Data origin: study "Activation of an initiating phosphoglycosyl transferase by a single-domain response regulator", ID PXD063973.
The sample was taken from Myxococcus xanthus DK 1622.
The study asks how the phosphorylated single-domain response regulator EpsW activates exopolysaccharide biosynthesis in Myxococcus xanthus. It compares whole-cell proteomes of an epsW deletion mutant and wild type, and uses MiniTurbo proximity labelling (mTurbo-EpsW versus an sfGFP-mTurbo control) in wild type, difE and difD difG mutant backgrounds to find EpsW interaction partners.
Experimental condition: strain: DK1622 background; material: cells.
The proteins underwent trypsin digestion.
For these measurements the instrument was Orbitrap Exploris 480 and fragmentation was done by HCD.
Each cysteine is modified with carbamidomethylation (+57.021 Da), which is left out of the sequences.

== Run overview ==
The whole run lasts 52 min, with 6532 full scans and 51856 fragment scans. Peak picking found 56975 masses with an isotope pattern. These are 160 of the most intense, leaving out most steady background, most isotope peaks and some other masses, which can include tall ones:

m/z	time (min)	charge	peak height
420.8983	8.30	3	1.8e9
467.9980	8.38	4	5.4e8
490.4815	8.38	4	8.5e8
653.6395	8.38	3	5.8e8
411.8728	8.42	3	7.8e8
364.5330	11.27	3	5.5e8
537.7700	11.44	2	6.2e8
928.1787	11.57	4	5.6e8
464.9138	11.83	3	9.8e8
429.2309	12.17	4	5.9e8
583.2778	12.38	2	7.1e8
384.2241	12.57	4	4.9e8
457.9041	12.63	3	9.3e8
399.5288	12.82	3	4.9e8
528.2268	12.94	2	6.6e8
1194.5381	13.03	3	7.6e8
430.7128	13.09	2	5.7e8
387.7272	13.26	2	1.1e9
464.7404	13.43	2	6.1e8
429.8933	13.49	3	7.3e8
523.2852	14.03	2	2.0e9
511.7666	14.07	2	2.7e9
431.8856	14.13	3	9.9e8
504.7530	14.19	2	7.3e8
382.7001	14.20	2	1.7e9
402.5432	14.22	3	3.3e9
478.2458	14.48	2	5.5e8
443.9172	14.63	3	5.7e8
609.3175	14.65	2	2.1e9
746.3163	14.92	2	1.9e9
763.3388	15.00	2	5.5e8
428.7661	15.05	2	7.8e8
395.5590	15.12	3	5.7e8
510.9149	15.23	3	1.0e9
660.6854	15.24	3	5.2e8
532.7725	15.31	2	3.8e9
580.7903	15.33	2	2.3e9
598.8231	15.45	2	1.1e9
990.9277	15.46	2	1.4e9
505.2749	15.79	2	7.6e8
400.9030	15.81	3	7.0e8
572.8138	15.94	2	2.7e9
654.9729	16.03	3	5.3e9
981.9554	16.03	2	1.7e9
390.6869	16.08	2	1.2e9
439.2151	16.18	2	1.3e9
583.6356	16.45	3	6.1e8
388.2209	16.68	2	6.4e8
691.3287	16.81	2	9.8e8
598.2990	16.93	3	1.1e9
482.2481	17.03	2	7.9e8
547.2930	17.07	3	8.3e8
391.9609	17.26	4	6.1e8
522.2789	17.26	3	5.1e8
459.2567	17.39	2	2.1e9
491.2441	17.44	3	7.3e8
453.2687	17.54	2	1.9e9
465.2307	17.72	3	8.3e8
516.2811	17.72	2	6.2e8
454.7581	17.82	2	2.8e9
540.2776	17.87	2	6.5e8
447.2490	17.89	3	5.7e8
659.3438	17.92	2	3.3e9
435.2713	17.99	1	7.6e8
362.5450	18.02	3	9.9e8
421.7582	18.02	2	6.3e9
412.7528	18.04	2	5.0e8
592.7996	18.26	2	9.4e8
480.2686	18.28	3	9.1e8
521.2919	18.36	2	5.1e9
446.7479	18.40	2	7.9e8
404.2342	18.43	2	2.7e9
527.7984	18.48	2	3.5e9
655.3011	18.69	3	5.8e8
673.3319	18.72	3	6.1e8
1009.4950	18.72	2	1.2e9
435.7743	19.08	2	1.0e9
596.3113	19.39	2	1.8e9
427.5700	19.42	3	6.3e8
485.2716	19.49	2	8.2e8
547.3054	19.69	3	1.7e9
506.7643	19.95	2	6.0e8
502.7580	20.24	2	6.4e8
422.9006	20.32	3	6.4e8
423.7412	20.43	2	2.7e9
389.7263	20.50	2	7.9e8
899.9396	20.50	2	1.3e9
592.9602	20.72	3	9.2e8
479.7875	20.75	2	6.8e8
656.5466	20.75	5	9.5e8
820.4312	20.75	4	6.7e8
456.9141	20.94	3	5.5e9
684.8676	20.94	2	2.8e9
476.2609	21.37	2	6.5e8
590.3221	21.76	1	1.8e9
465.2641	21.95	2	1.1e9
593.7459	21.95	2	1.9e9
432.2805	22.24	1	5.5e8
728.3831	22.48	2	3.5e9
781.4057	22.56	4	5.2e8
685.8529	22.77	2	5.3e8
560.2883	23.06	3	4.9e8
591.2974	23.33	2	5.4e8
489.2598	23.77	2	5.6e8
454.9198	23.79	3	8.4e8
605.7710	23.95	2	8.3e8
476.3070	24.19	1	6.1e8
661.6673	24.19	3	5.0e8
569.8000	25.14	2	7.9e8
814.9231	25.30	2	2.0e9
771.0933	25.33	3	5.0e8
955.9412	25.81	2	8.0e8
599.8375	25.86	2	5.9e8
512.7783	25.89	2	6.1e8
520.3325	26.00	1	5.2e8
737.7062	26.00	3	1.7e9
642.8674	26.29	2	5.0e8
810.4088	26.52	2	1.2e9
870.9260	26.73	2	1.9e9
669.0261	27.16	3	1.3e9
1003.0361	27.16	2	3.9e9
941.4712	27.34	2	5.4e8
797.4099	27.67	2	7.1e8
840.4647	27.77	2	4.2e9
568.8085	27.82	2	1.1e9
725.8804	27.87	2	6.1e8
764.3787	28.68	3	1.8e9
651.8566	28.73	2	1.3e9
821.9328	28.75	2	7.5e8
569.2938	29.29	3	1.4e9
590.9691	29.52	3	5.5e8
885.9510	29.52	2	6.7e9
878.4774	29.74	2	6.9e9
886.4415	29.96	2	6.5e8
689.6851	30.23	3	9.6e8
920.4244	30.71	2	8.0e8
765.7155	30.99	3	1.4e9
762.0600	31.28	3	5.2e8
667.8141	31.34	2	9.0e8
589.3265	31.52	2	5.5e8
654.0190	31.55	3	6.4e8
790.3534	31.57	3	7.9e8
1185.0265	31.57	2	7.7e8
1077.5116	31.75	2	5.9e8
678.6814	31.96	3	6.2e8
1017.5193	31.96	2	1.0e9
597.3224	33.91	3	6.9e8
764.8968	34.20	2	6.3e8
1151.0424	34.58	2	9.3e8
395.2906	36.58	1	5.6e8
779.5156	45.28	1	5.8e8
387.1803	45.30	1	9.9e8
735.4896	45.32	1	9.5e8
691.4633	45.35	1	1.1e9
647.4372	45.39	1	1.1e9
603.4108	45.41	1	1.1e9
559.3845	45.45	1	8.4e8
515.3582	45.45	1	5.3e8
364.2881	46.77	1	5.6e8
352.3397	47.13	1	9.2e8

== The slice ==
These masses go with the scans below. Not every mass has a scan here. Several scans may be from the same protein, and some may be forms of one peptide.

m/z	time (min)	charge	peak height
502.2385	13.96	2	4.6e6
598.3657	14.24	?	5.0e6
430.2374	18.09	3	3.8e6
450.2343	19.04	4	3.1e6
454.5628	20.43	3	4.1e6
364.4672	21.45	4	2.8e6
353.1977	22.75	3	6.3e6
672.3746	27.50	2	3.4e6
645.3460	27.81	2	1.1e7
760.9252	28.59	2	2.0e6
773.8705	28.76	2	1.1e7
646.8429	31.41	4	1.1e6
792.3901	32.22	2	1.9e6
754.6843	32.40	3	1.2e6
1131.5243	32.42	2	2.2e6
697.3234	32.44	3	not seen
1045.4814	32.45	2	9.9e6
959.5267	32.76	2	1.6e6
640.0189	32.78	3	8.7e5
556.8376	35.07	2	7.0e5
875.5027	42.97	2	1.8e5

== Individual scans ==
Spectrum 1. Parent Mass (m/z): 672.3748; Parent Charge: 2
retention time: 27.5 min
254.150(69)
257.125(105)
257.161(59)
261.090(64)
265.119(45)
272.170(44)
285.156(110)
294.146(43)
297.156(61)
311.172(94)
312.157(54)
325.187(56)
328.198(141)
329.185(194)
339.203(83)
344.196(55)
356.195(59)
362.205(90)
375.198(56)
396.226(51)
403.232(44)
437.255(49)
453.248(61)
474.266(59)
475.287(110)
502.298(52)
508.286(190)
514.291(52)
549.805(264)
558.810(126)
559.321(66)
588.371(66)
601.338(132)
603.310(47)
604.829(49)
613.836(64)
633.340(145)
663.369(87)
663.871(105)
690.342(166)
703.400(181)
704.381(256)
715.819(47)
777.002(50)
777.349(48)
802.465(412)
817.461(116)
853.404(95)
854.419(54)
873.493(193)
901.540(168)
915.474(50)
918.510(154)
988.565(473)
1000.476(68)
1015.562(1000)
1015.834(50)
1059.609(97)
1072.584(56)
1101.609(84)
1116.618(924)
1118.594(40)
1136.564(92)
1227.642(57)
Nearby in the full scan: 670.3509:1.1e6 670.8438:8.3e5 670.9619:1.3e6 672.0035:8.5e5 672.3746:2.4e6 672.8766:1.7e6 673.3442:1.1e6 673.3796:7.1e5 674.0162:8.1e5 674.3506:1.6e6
Explained peaks: 403.232: y3; 502.298: y4; 633.340: y5; 704.381: y6; 817.461: y7; 918.510: y8; 1015.562: y9; 508.286: y9²⁺; 1116.618: y10; 558.810: y10²⁺; 329.185: b3; 549.805: y10-H2O²⁺; 1227.642: y11-NH3; 613.836: y11-H2O²⁺; 311.172: b3-H2O; 312.157: b3-NH3; 663.369: prec-H2O²⁺; 663.871: prec-H2O²⁺ iso1
Possible sequences:
  VQTPTLAMVVER (high)
From: ATP-dependent DNA helicase RecQ (topB, Q1DEW9)
Probably mixed in: VKEILGPEM[Oxidation]FYSEVAER (3+), giving 375.198: y3; 474.266: y4; 603.310: y5; 690.342: y6; 853.404: y7; 1000.476: y8

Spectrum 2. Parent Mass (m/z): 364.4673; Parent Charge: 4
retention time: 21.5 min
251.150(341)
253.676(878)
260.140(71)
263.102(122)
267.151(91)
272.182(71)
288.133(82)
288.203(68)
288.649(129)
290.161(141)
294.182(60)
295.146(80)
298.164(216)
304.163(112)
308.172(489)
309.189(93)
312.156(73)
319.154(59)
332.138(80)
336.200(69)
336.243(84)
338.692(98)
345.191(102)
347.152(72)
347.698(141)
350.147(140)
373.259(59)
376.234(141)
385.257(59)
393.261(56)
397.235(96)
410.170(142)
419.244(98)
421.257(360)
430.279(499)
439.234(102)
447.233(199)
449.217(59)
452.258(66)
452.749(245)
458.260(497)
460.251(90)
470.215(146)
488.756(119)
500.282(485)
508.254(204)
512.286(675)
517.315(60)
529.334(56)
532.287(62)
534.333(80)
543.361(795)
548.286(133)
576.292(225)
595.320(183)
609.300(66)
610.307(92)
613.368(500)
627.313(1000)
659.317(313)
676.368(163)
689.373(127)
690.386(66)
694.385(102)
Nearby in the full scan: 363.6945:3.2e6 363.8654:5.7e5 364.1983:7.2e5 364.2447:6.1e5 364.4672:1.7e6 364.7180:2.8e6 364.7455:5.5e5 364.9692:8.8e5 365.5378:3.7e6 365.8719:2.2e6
Explained peaks: 458.260: y4; 595.320: y5; 298.164: y5²⁺; 694.385: y6; 347.698: y6²⁺; 397.235: y7²⁺; 308.172: b3; 421.257: b4; 338.692: y6-H2O²⁺; 452.258: y8-H2O²⁺; 452.749: y8-NH3²⁺; 290.161: b3-H2O; 393.261: a4; 312.156: internal PDV; 350.147: internal HPD; 449.217: internal VHPD
Possible sequences:
  GIHLIQVVHPDVK (very high)
From: ATP-dependent DNA helicase RecQ (topB, Q1DEW9)

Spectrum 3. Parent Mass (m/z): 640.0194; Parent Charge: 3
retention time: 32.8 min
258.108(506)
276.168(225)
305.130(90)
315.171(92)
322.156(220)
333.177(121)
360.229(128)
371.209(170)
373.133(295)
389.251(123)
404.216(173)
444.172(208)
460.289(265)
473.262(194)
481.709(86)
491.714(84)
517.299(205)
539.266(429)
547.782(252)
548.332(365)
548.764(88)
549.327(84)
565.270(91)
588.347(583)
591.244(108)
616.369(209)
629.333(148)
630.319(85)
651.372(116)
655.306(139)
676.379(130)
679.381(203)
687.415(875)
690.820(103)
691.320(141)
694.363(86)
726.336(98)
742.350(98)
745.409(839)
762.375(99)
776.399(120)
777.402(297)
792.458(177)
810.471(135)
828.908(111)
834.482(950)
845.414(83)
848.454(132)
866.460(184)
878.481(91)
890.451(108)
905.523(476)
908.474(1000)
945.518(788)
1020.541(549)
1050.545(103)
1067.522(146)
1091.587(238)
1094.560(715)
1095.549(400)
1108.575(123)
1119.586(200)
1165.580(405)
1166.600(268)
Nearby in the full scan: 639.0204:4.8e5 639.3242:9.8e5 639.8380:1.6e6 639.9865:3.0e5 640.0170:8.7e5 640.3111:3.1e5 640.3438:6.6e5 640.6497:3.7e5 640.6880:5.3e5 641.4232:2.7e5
Explained peaks: 676.379: y5; 848.454: y7; 945.518: y8; 473.262: y8²⁺; 1108.575: y9; 810.471: b9; 679.381: b8-H2O; 792.458: b9-H2O
Possible sequences:
  ATGAPLSVLYPATQPLYR (low)
From: Acetyltransferase, GNAT family (MXAN_5851, Q1D035), if the peptide is right
Probably mixed in: DAADAFVQALTR (2+), giving 258.108: b3; 276.168: y2; 373.133: b4; 389.251: y3; 444.172: b5; 460.289: y4; 588.347: y5; 591.244: b6; 687.415: y6; 834.482: y7; 905.523: y8; 1020.541: y9; 1091.587: y10

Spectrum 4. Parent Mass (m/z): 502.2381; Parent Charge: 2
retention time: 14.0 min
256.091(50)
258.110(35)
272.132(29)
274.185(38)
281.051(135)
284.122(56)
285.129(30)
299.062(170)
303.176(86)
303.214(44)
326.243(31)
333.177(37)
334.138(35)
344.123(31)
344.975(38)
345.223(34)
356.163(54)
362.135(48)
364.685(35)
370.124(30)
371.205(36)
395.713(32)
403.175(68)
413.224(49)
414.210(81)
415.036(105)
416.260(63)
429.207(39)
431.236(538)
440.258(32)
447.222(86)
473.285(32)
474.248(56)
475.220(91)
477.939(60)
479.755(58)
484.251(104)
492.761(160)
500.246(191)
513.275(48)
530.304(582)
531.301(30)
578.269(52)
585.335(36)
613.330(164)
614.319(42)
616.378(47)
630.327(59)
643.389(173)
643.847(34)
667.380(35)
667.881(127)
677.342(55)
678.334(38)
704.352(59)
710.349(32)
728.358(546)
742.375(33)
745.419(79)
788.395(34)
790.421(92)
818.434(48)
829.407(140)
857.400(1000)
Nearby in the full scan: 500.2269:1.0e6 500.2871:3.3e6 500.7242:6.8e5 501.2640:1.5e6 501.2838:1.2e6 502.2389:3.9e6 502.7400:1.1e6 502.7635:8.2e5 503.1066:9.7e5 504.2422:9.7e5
Explained peaks: 272.132: b2; 371.205: b3; 500.246: b4; 613.330: b5; 728.358: b6; 364.685: b6²⁺; 857.400: b7; 429.207: b7²⁺; 258.110: y3-H2O; 710.349: b6-H2O; 585.335: a5; 829.407: a7
Possible sequences:
  DRVELDEAG (high)
From: Serine/threonine protein kinase (MXAN_4479, Q1D3X5)

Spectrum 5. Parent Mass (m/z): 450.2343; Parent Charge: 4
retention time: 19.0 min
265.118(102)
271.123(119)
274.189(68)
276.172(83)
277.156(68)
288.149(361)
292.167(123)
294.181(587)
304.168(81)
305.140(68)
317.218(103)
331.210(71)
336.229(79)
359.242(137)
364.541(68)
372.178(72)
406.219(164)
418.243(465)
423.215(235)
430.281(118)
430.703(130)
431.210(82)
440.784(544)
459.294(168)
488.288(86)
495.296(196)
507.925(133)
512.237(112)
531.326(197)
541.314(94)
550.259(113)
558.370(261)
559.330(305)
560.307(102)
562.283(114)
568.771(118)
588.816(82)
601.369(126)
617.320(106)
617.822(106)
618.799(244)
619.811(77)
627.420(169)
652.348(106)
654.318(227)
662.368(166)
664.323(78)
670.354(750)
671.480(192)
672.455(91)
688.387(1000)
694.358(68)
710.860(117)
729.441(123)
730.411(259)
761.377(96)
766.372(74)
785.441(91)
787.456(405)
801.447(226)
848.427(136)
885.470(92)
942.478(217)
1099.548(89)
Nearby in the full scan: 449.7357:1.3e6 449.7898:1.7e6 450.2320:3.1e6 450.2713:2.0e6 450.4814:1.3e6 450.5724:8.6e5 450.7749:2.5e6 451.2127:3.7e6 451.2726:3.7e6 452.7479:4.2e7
Explained peaks: 331.210: y3; 418.243: y4; 531.326: y5; 662.368: y6; 848.427: y8; 1099.548: y11; 550.259: y11²⁺; 618.799: y12²⁺; 654.318: y13²⁺; 710.860: y14²⁺; 761.377: y15²⁺; 507.925: y15³⁺; 562.283: y16³⁺; 277.156: b2; 568.771: b11²⁺
Possible sequences:
  LYTLAHGGHGEMLSVGR (high)
From: ATP-dependent DNA helicase RecQ (topB, Q1DEW9)

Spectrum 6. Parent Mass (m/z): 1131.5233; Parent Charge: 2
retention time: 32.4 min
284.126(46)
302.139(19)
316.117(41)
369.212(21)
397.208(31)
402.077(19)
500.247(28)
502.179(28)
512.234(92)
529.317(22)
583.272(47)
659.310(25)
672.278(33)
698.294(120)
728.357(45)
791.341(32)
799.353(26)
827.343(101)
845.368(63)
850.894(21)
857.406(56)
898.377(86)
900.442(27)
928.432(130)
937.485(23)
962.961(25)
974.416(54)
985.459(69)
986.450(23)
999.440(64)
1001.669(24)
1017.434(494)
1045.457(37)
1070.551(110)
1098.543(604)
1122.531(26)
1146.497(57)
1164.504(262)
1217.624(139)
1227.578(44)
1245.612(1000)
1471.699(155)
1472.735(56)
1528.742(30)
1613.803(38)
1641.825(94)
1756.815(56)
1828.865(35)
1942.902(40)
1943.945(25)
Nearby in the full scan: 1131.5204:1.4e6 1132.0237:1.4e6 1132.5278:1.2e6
Against scan 4, this peptide measures about 1258.57 Da heavier. Recurring here: scan 4's b4, b6 and b7.
Explained peaks: 791.341: y8; 1017.434: y10; 1164.504: y11; 500.247: b4; 728.357: b6; 857.406: b7; 928.432: b8; 985.459: b9; 1098.543: b10; 1245.612: b11; 1471.699: b13; 1528.742: b14; 1641.825: b15; 1756.815: b16; 1942.902: b18; 302.139: y3-H2O; 999.440: y10-H2O; 1146.497: y11-H2O; 962.961: b18-H2O²⁺; 900.442: a8; 1070.551: a10; 1217.624: a11; 1122.531: prec-H2O²⁺; 284.126: internal PEG; 397.208: internal PEGL; 512.234: internal PEGLD; 583.272: internal PEGLDA
Possible sequences:
  DRVELDEAGIFPEGLDADEAT (very high)
From: Serine/threonine protein kinase (MXAN_4479, Q1D3X5)

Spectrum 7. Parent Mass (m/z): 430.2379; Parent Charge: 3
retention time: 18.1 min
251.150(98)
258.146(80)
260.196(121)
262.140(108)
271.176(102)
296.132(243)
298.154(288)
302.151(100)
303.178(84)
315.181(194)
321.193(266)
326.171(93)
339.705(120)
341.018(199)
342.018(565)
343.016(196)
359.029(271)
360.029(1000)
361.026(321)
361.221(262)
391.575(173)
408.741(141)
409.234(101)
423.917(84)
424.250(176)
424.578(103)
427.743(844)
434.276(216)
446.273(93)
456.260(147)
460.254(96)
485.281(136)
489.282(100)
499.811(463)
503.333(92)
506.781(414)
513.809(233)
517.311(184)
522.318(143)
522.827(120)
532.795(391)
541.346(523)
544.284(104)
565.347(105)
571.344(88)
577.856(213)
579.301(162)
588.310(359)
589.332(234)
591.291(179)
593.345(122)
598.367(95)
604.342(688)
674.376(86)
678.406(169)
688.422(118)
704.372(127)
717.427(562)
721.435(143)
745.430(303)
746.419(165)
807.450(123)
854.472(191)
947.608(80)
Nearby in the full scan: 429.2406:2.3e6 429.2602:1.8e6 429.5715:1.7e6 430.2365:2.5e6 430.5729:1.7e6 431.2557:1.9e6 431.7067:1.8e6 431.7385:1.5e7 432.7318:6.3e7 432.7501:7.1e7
Explained peaks: 446.273: y4; 517.311: y5; 604.342: y6; 717.427: y7; 427.743: y8²⁺; 456.260: y9²⁺; 506.781: y10²⁺; 588.310: y11²⁺; 271.176: y2-NH3; 579.301: y11-H2O²⁺
Possible sequences:
  LYTGHLSAASLR (very high)
From: Acetyltransferase, GNAT family (MXAN_5851, Q1D035)

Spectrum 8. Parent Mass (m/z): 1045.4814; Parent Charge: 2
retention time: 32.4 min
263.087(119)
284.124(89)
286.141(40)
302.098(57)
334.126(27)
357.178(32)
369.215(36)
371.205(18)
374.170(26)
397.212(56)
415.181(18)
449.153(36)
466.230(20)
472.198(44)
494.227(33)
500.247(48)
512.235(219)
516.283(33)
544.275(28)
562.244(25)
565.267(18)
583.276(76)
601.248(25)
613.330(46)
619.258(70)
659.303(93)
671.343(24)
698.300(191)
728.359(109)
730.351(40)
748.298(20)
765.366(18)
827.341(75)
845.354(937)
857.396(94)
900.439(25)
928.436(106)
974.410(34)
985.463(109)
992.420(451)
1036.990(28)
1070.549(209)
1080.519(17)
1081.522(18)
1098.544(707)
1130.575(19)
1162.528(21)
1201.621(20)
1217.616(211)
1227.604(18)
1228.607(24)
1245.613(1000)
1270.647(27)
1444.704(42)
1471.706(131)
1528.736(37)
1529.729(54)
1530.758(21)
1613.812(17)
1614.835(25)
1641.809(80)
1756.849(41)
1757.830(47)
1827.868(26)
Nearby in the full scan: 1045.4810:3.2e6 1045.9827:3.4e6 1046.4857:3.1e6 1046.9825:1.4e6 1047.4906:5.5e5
Against scan 6, the neutral mass is about 172.08 Da lighter. The peaks in common include scan 6's b8, b9, b10, b11, b13, b14, b15 and b16. Moved by the same mass: scan 6's y8 to 619.258 (y6 here), y10 to 845.354 (y8 here), y11 to 992.420 (y9 here).
Explained peaks: 263.087: y2; 334.126: y3; 449.153: y4; 562.244: y5; 619.258: y6; 748.298: y7; 845.354: y8; 992.420: y9; 1162.528: y11; 371.205: b3; 500.247: b4; 613.330: b5; 728.359: b6; 857.396: b7; 928.436: b8; 985.463: b9; 1098.544: b10; 1245.613: b11; 1471.706: b13; 1528.736: b14; 1641.809: b15; 1756.849: b16; 1827.868: b17; 601.248: y6-H2O; 827.341: y8-H2O; 974.410: y9-H2O; 1080.519: b10-H2O; 1081.522: b10-NH3; 1227.604: b11-H2O; 900.439: a8; 1070.549: a10; 1217.616: a11; 1613.812: a15; 284.124: internal PEG; 286.141: internal GLD; 302.098: internal DAD; 357.178: internal GLDA; 374.170: internal FPE; 415.181: internal EGLD; 512.235: internal PEGLD; 583.276: internal PEGLDA; 1228.607: b11-H2O iso1; 1529.729: b14 iso1
Possible sequences:
  DRVELDEAGIFPEGLDADE (very high)
From: Serine/threonine protein kinase (MXAN_4479, Q1D3X5)

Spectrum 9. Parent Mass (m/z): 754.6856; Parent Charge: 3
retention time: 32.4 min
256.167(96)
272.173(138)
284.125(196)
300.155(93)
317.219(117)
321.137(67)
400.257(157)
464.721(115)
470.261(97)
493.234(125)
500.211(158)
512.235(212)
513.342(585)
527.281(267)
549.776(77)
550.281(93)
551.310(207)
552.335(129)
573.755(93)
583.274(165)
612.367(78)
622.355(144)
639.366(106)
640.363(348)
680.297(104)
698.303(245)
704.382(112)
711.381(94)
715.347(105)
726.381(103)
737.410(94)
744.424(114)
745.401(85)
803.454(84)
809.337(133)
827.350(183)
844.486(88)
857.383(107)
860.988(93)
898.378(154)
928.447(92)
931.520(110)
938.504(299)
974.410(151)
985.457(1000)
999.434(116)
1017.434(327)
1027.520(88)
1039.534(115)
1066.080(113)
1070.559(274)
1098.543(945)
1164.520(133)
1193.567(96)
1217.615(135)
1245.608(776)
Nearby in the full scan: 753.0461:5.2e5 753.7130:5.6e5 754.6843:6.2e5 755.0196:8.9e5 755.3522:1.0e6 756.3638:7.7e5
Same neutral mass as scan 6, at another charge and at about the same time. Recurring here: that scan's b8, b9, b10, b11, y10 and y11.
Explained peaks: 1017.434: y10; 1164.520: y11; 928.447: b8; 464.721: b8²⁺; 985.457: b9; 493.234: b9²⁺; 1098.543: b10; 549.776: b10²⁺; 1245.608: b11; 999.434: y10-H2O; 1217.615: a11; 284.125: internal PEG; 300.155: internal EGL; 512.235: internal PEGLD; 583.274: internal PEGLDA; 550.281: b10²⁺ iso1
Possible sequences:
  DRVELDEAGIFPEGLDADEAT (high)
From: Serine/threonine protein kinase (MXAN_4479, Q1D3X5)

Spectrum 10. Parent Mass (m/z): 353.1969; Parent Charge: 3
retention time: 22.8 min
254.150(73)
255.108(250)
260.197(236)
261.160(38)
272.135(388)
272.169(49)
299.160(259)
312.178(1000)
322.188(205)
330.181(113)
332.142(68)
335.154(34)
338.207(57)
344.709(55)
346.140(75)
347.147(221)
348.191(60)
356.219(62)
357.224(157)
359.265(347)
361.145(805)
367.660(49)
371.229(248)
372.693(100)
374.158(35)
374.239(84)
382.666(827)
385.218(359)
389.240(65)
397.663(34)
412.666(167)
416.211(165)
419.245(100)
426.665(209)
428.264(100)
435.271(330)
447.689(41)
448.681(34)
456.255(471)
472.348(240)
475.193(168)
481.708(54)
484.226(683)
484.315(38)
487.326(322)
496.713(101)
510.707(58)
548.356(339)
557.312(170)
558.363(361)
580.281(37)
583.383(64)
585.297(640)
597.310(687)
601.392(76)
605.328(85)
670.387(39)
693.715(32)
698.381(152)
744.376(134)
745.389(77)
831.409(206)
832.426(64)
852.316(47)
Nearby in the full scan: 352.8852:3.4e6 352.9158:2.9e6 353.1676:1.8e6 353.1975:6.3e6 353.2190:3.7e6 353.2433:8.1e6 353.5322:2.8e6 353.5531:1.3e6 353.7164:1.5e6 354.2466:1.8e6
Explained peaks: 312.178: y2; 484.226: y4; 597.310: y5; 299.160: y5²⁺; 744.376: y6; 372.693: y6²⁺; 831.409: y7; 416.211: y7²⁺; 580.281: y5-NH3; 330.181: internal LSF-H2O; 348.191: internal LSF
Possible sequences:
  ILSFLGDHR (very high)
From: Acetyltransferase, GNAT family (MXAN_5851, Q1D035)
Probably mixed in: DRIAELLVK (3+), giving 272.135: b2; 359.265: y3; 385.218: b3; 456.255: b4; 472.348: y4; 585.297: b5; 601.392: y5; 698.381: b6

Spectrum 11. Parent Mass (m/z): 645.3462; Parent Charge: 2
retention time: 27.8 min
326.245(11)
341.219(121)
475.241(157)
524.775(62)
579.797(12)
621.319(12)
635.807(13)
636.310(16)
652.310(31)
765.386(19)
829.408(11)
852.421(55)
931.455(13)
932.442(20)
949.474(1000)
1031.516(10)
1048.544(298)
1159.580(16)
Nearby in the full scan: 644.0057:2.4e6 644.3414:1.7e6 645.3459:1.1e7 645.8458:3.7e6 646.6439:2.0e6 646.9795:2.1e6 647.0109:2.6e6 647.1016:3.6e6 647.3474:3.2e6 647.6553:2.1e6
Explained peaks: 652.310: y5; 765.386: y6; 852.421: y7; 949.474: y8; 475.241: y8²⁺; 1048.544: y9; 524.775: y9²⁺; 341.219: b3; 932.442: y8-NH3; 1031.516: y9-NH3; 1159.580: y10-NH3; 579.797: y10-H2O²⁺
Possible sequences:
  IQVPSLNFSER (very high)
From: Acetyltransferase, GNAT family (MXAN_5851, Q1D035)

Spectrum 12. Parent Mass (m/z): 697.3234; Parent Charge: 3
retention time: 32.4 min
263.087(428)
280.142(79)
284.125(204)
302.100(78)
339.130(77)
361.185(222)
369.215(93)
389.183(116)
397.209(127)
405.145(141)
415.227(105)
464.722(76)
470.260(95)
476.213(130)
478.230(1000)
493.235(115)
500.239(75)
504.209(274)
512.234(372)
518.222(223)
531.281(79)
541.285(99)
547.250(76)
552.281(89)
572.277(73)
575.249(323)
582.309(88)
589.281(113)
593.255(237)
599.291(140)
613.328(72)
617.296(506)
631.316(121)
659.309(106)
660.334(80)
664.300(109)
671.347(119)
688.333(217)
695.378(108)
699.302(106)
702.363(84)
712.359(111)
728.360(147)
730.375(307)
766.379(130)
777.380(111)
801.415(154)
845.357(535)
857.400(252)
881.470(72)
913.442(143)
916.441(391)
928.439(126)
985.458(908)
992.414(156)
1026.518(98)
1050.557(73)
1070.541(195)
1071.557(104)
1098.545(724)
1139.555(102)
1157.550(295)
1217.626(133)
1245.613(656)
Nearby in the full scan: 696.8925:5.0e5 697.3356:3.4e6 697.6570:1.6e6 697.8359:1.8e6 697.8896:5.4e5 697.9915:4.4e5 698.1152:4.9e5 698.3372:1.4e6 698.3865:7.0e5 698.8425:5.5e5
The same neutral mass as scan 8, in a different charge state and at about the same time. Shared peaks include scan 8's b7, b8, b9, b10, b11, y2, y8 and y9.
Explained peaks: 263.087: y2; 845.357: y8; 992.414: y9; 613.328: b5; 728.360: b6; 857.400: b7; 928.439: b8; 464.722: b8²⁺; 985.458: b9; 493.235: b9²⁺; 1098.545: b10; 1245.613: b11; 284.125: internal PEG; 302.100: internal DAD; 397.209: internal PEGL; 512.234: internal PEGLD
Possible sequences:
  DRVELDEAGIFPEGLDADE (very high)
From: Serine/threonine protein kinase (MXAN_4479, Q1D3X5)

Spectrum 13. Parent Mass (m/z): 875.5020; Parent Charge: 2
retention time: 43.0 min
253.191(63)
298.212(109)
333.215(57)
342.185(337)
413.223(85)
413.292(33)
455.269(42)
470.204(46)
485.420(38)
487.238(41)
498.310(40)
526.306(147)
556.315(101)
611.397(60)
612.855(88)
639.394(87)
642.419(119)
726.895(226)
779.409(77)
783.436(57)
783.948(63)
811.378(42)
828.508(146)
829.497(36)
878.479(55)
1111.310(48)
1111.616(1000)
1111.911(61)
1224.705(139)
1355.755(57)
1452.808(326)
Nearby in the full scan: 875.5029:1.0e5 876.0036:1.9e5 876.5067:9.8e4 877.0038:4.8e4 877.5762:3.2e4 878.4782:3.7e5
Explained peaks: 333.215: y3; 642.419: y6; 828.508: y7; 1111.616: y10; 556.315: y10²⁺; 1224.705: y11; 612.855: y11²⁺; 1355.755: y12; 1452.808: y13; 726.895: y13²⁺; 783.436: y14²⁺; 298.212: b3; 526.306: b5; 639.394: b6; 498.310: a5; 611.397: a6; 342.185: internal LPM; 413.223: internal MLPA; 455.269: internal LLPM; 470.204: internal PADW
Possible sequences:
  ALLPMLPADWPLVVSK (very high)
From: ATP-dependent DNA helicase RecQ (topB, Q1DEW9)

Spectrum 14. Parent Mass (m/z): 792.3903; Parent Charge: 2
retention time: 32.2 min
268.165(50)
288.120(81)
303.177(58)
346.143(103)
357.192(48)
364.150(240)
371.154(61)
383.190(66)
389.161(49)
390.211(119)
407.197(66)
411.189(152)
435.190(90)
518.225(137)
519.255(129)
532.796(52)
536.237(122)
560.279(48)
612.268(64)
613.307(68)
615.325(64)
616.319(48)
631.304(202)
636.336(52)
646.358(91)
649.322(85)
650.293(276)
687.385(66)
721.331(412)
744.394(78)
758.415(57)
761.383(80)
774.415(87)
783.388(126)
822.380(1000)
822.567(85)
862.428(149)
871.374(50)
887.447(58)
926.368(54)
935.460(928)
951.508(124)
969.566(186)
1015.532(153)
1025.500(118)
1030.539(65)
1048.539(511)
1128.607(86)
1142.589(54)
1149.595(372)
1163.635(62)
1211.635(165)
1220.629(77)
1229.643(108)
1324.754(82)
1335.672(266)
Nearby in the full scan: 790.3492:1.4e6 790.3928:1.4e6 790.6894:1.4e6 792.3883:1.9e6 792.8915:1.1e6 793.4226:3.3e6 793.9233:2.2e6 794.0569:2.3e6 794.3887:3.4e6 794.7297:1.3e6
Explained peaks: 303.177: y3; 390.211: y4; 519.255: y5; 650.293: y6; 721.331: y7; 822.380: y8; 935.460: y9; 1048.539: y10; 1149.595: y11; 1220.629: y12; 1335.672: y13; 364.150: b3; 435.190: b4; 536.237: b5; 649.322: b6; 1030.539: y10-H2O; 346.143: b3-H2O; 518.225: b5-H2O; 631.304: b6-H2O; 744.394: b7-H2O; 783.388: prec-H2O²⁺; 288.120: internal TDA
Possible sequences:
  FTDATLLTAMESAGR (very high)
From: ATP-dependent DNA helicase RecQ (topB, Q1DEW9)

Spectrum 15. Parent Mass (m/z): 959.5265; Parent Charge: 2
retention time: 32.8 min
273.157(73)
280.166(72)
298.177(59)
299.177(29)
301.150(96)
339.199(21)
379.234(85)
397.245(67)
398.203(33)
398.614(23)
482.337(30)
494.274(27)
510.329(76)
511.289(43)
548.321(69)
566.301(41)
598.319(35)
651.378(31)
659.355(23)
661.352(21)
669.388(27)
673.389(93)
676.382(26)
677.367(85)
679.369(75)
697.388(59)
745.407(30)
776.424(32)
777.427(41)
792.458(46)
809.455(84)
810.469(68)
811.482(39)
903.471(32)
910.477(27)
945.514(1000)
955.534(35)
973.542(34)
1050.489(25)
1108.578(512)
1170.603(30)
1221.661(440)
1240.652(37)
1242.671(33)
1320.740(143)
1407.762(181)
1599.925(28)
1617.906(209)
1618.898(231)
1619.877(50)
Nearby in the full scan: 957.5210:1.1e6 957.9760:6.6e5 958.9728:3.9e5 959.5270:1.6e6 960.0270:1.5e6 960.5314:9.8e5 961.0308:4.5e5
Explained peaks: 548.321: y4; 676.382: y5; 777.427: y6; 945.514: y8; 1108.578: y9; 1221.661: y10; 1320.740: y11; 1407.762: y12; 1617.906: y14; 809.455: y14²⁺; 301.150: b4; 398.203: b5; 511.289: b6; 598.319: b7; 697.388: b8; 810.469: b9; 973.542: b10; 1242.671: b13; 659.355: y5-NH3; 679.369: b8-H2O; 792.458: b9-H2O; 955.534: b10-H2O; 273.157: a4; 669.388: a8; 280.166: internal PLS-H2O; 298.177: internal PLS; 397.245: internal PLSV; 510.329: internal PLSVL; 673.389: internal PLSVLY; 1618.898: y14 iso1
Possible sequences:
  ATGAPLSVLYPATQPLYR (very high)
From: Acetyltransferase, GNAT family (MXAN_5851, Q1D035)

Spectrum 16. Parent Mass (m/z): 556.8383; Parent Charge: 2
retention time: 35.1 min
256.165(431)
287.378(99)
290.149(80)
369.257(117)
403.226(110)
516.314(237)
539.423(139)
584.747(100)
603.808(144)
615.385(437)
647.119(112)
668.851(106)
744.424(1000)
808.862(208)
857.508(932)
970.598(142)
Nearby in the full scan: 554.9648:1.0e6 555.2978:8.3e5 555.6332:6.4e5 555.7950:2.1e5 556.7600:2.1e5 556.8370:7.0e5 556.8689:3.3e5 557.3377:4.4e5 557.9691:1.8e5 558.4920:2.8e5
Explained peaks: 290.149: y2; 403.226: y3; 516.314: y4; 615.385: y5; 744.424: y6; 857.508: y7; 970.598: y8; 256.165: b3; 369.257: b4
Possible sequences:
  AAIIEVLLDR (very high)
From: ATP-dependent DNA helicase RecQ (topB, Q1DEW9)

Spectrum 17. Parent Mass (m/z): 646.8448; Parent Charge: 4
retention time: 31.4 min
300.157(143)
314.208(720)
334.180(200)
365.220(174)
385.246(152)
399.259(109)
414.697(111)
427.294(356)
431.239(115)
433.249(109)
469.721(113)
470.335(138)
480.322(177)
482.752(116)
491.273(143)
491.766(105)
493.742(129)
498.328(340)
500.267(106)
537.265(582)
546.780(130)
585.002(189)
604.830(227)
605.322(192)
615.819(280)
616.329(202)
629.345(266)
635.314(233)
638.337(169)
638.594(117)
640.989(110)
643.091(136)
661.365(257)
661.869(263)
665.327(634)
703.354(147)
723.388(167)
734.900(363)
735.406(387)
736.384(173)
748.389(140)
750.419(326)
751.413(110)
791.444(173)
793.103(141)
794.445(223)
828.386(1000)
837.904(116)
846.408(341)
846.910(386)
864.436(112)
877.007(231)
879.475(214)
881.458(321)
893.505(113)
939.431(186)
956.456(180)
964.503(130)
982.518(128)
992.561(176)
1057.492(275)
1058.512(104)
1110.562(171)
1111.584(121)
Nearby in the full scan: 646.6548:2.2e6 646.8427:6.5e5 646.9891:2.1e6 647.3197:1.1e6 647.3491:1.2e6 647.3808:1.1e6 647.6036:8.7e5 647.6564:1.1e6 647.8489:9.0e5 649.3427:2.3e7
Explained peaks: 723.388: y7; 893.505: y9; 992.561: y10; 604.830: y12²⁺; 661.365: y13²⁺; 734.900: y14²⁺; 791.444: y15²⁺; 493.742: b8-NH3²⁺; 661.869: y13²⁺ iso1; 735.406: y14²⁺ iso1
Possible sequences:
  QLKDFNQELFLTDVVAHTPAAAR (high)
From: Acetyltransferase, GNAT family (MXAN_5851, Q1D035)
Probably mixed in: FVFKDLMTQYQGDFAK (3+), giving 365.220: y3; 537.265: y5; 665.327: y6; 750.419: b6; 828.386: y7; 881.458: b7; 1057.492: y9; 1110.562: b9

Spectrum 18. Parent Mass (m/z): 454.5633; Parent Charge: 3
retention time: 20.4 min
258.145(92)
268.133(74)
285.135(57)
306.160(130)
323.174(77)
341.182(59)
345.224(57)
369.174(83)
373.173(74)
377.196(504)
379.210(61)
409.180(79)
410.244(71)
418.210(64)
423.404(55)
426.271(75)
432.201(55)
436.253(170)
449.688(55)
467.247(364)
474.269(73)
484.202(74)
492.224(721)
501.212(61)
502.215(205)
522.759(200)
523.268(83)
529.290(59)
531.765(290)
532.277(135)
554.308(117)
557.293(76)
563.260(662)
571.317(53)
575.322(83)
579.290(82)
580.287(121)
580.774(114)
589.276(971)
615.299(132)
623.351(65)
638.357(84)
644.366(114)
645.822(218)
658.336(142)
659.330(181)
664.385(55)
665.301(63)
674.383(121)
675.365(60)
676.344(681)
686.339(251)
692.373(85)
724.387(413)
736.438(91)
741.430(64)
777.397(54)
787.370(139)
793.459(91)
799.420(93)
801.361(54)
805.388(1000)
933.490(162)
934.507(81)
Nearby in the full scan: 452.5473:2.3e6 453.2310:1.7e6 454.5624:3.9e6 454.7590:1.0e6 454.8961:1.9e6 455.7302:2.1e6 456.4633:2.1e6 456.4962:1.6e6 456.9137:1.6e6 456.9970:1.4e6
Explained peaks: 306.160: y2; 377.196: y3; 492.224: y4; 563.260: y5; 676.344: y6; 805.388: y7; 933.490: y8; 467.247: y8²⁺; 531.765: y9²⁺; 589.276: y10²⁺; 645.822: y11²⁺; 557.293: b5; 686.339: b6; 799.420: b7; 658.336: y6-H2O; 787.370: y7-H2O; 522.759: y9-H2O²⁺; 258.145: internal EK; 373.173: internal DEK; 502.215: internal DEKE
Possible sequences:
  ALDEKELADAMR (very high)
From: ATP-dependent DNA helicase RecQ (topB, Q1DEW9)

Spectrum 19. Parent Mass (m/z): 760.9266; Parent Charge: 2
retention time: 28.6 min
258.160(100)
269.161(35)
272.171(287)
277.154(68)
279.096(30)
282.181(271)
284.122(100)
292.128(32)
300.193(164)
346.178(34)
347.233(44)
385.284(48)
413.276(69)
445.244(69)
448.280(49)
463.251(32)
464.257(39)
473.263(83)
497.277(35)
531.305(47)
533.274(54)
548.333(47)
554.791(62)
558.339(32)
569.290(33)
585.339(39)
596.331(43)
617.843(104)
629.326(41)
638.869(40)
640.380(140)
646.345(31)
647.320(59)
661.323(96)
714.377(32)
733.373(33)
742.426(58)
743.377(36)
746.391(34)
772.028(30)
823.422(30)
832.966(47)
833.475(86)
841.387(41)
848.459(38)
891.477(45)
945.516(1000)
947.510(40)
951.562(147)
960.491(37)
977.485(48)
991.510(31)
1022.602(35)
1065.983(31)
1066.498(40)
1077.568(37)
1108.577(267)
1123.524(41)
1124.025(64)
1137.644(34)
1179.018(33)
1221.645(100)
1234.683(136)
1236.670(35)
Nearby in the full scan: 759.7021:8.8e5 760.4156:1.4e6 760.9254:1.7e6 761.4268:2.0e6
Relative to scan 15, the neutral mass is about 397.20 Da lighter. Shared peaks include scan 15's y8, y9 and y10. Shifted by that mass: scan 15's b8 to 300.193 (b3 here), b9 to 413.276 (b4 here).
Explained peaks: 848.459: y7; 945.516: y8; 473.263: y8²⁺; 1108.577: y9; 554.791: y9²⁺; 1221.645: y10; 300.193: b3; 413.276: b4; 464.257: y8-H2O²⁺; 282.181: b3-H2O; 558.339: b5-H2O; 385.284: a4; 277.154: internal LY; 445.244: internal LYPA
Possible sequences:
  LSVLYPATQPLYR (moderate)
From: Acetyltransferase, GNAT family (MXAN_5851, Q1D035), if the peptide is right

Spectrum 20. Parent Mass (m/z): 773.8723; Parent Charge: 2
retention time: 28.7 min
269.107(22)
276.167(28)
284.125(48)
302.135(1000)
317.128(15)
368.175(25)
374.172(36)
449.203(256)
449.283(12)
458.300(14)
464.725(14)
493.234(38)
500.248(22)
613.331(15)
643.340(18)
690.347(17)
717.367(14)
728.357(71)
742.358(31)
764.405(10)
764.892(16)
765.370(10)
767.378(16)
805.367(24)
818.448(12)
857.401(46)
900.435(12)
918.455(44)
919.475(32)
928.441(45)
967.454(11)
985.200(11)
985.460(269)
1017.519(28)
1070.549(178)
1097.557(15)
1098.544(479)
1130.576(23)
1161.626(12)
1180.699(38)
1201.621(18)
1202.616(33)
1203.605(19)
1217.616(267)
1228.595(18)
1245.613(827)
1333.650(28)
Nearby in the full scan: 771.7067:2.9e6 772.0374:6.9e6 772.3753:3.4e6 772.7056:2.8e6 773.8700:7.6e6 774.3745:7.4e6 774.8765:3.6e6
Compared with scan 8, this peptide measures about 543.22 Da lighter. The peaks in common include that scan's b4, b5, b6, b7, b8, b9, b10 and b11. Moved by the same mass: scan 8's y8 to 302.135 (y3 here), y9 to 449.203 (y4 here).
Explained peaks: 302.135: y3; 449.203: y4; 690.347: y7; 500.248: b4; 613.331: b5; 728.357: b6; 857.401: b7; 928.441: b8; 464.725: b8²⁺; 985.460: b9; 493.234: b9²⁺; 1098.544: b10; 1245.613: b11; 284.125: y3-H2O; 967.454: b9-H2O; 1228.595: b11-NH3; 1070.549: a10; 1217.616: a11; 374.172: internal FPE
Possible sequences:
  DRVELDEAGIFPEG (very high)
From: Serine/threonine protein kinase (MXAN_4479, Q1D3X5)

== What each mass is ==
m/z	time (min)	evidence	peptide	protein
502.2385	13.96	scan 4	DRVELDEAG	Serine/threonine protein kinase (Q1D3X5)
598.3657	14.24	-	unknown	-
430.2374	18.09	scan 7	LYTGHLSAASLR	Acetyltransferase, GNAT family (Q1D035)
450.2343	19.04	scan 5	LYTLAHGGHGEMLSVGR	topB
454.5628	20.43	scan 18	ALDEKELADAMR	topB
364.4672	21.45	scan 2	GIHLIQVVHPDVK	topB
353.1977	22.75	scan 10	ILSFLGDHR	Acetyltransferase, GNAT family (Q1D035)
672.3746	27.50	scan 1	VQTPTLAMVVER	topB
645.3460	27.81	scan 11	IQVPSLNFSER	Acetyltransferase, GNAT family (Q1D035)
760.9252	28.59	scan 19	LSVLYPATQPLYR (uncertain)	Acetyltransferase, GNAT family (Q1D035), if the peptide is right
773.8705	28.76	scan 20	DRVELDEAGIFPEG	Serine/threonine protein kinase (Q1D3X5)
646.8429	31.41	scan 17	QLKDFNQELFLTDVVAHTPAAAR	Acetyltransferase, GNAT family (Q1D035)
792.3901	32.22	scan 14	FTDATLLTAMESAGR	topB
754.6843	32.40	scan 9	DRVELDEAGIFPEGLDADEAT	Serine/threonine protein kinase (Q1D3X5)
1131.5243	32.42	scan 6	DRVELDEAGIFPEGLDADEAT	Serine/threonine protein kinase (Q1D3X5)
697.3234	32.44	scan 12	DRVELDEAGIFPEGLDADE	Serine/threonine protein kinase (Q1D3X5)
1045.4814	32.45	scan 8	DRVELDEAGIFPEGLDADE	Serine/threonine protein kinase (Q1D3X5)
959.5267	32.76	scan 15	ATGAPLSVLYPATQPLYR	Acetyltransferase, GNAT family (Q1D035)
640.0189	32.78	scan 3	ATGAPLSVLYPATQPLYR (uncertain)	Acetyltransferase, GNAT family (Q1D035), if the peptide is right
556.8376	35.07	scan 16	AAIIEVLLDR	topB
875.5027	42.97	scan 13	ALLPMLPADWPLVVSK	topB

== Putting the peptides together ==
- Scans 1, 2, 5, 13, 14, 16 and 18: 7 peptides of ATP-dependent DNA helicase RecQ (topB, Q1DEW9). These scans cover residues 59-74, 172-200, 522-548, 559-568 and 584-596 of its 1560 residues.
- Scans 4, 6, 8, 9, 12 and 20: 4 peptides of Serine/threonine protein kinase (MXAN_4479, Q1D3X5). These scans cover residues 362-382 of its 388 residues.
- Scans 7, 10, 11, 15 and 17: 5 peptides of Acetyltransferase, GNAT family (MXAN_5851, Q1D035). These scans cover residues 116-133, 148-158, 227-249, 251-259 and 361-372 of its 402 residues. Scans 3 and 19 may belong here too.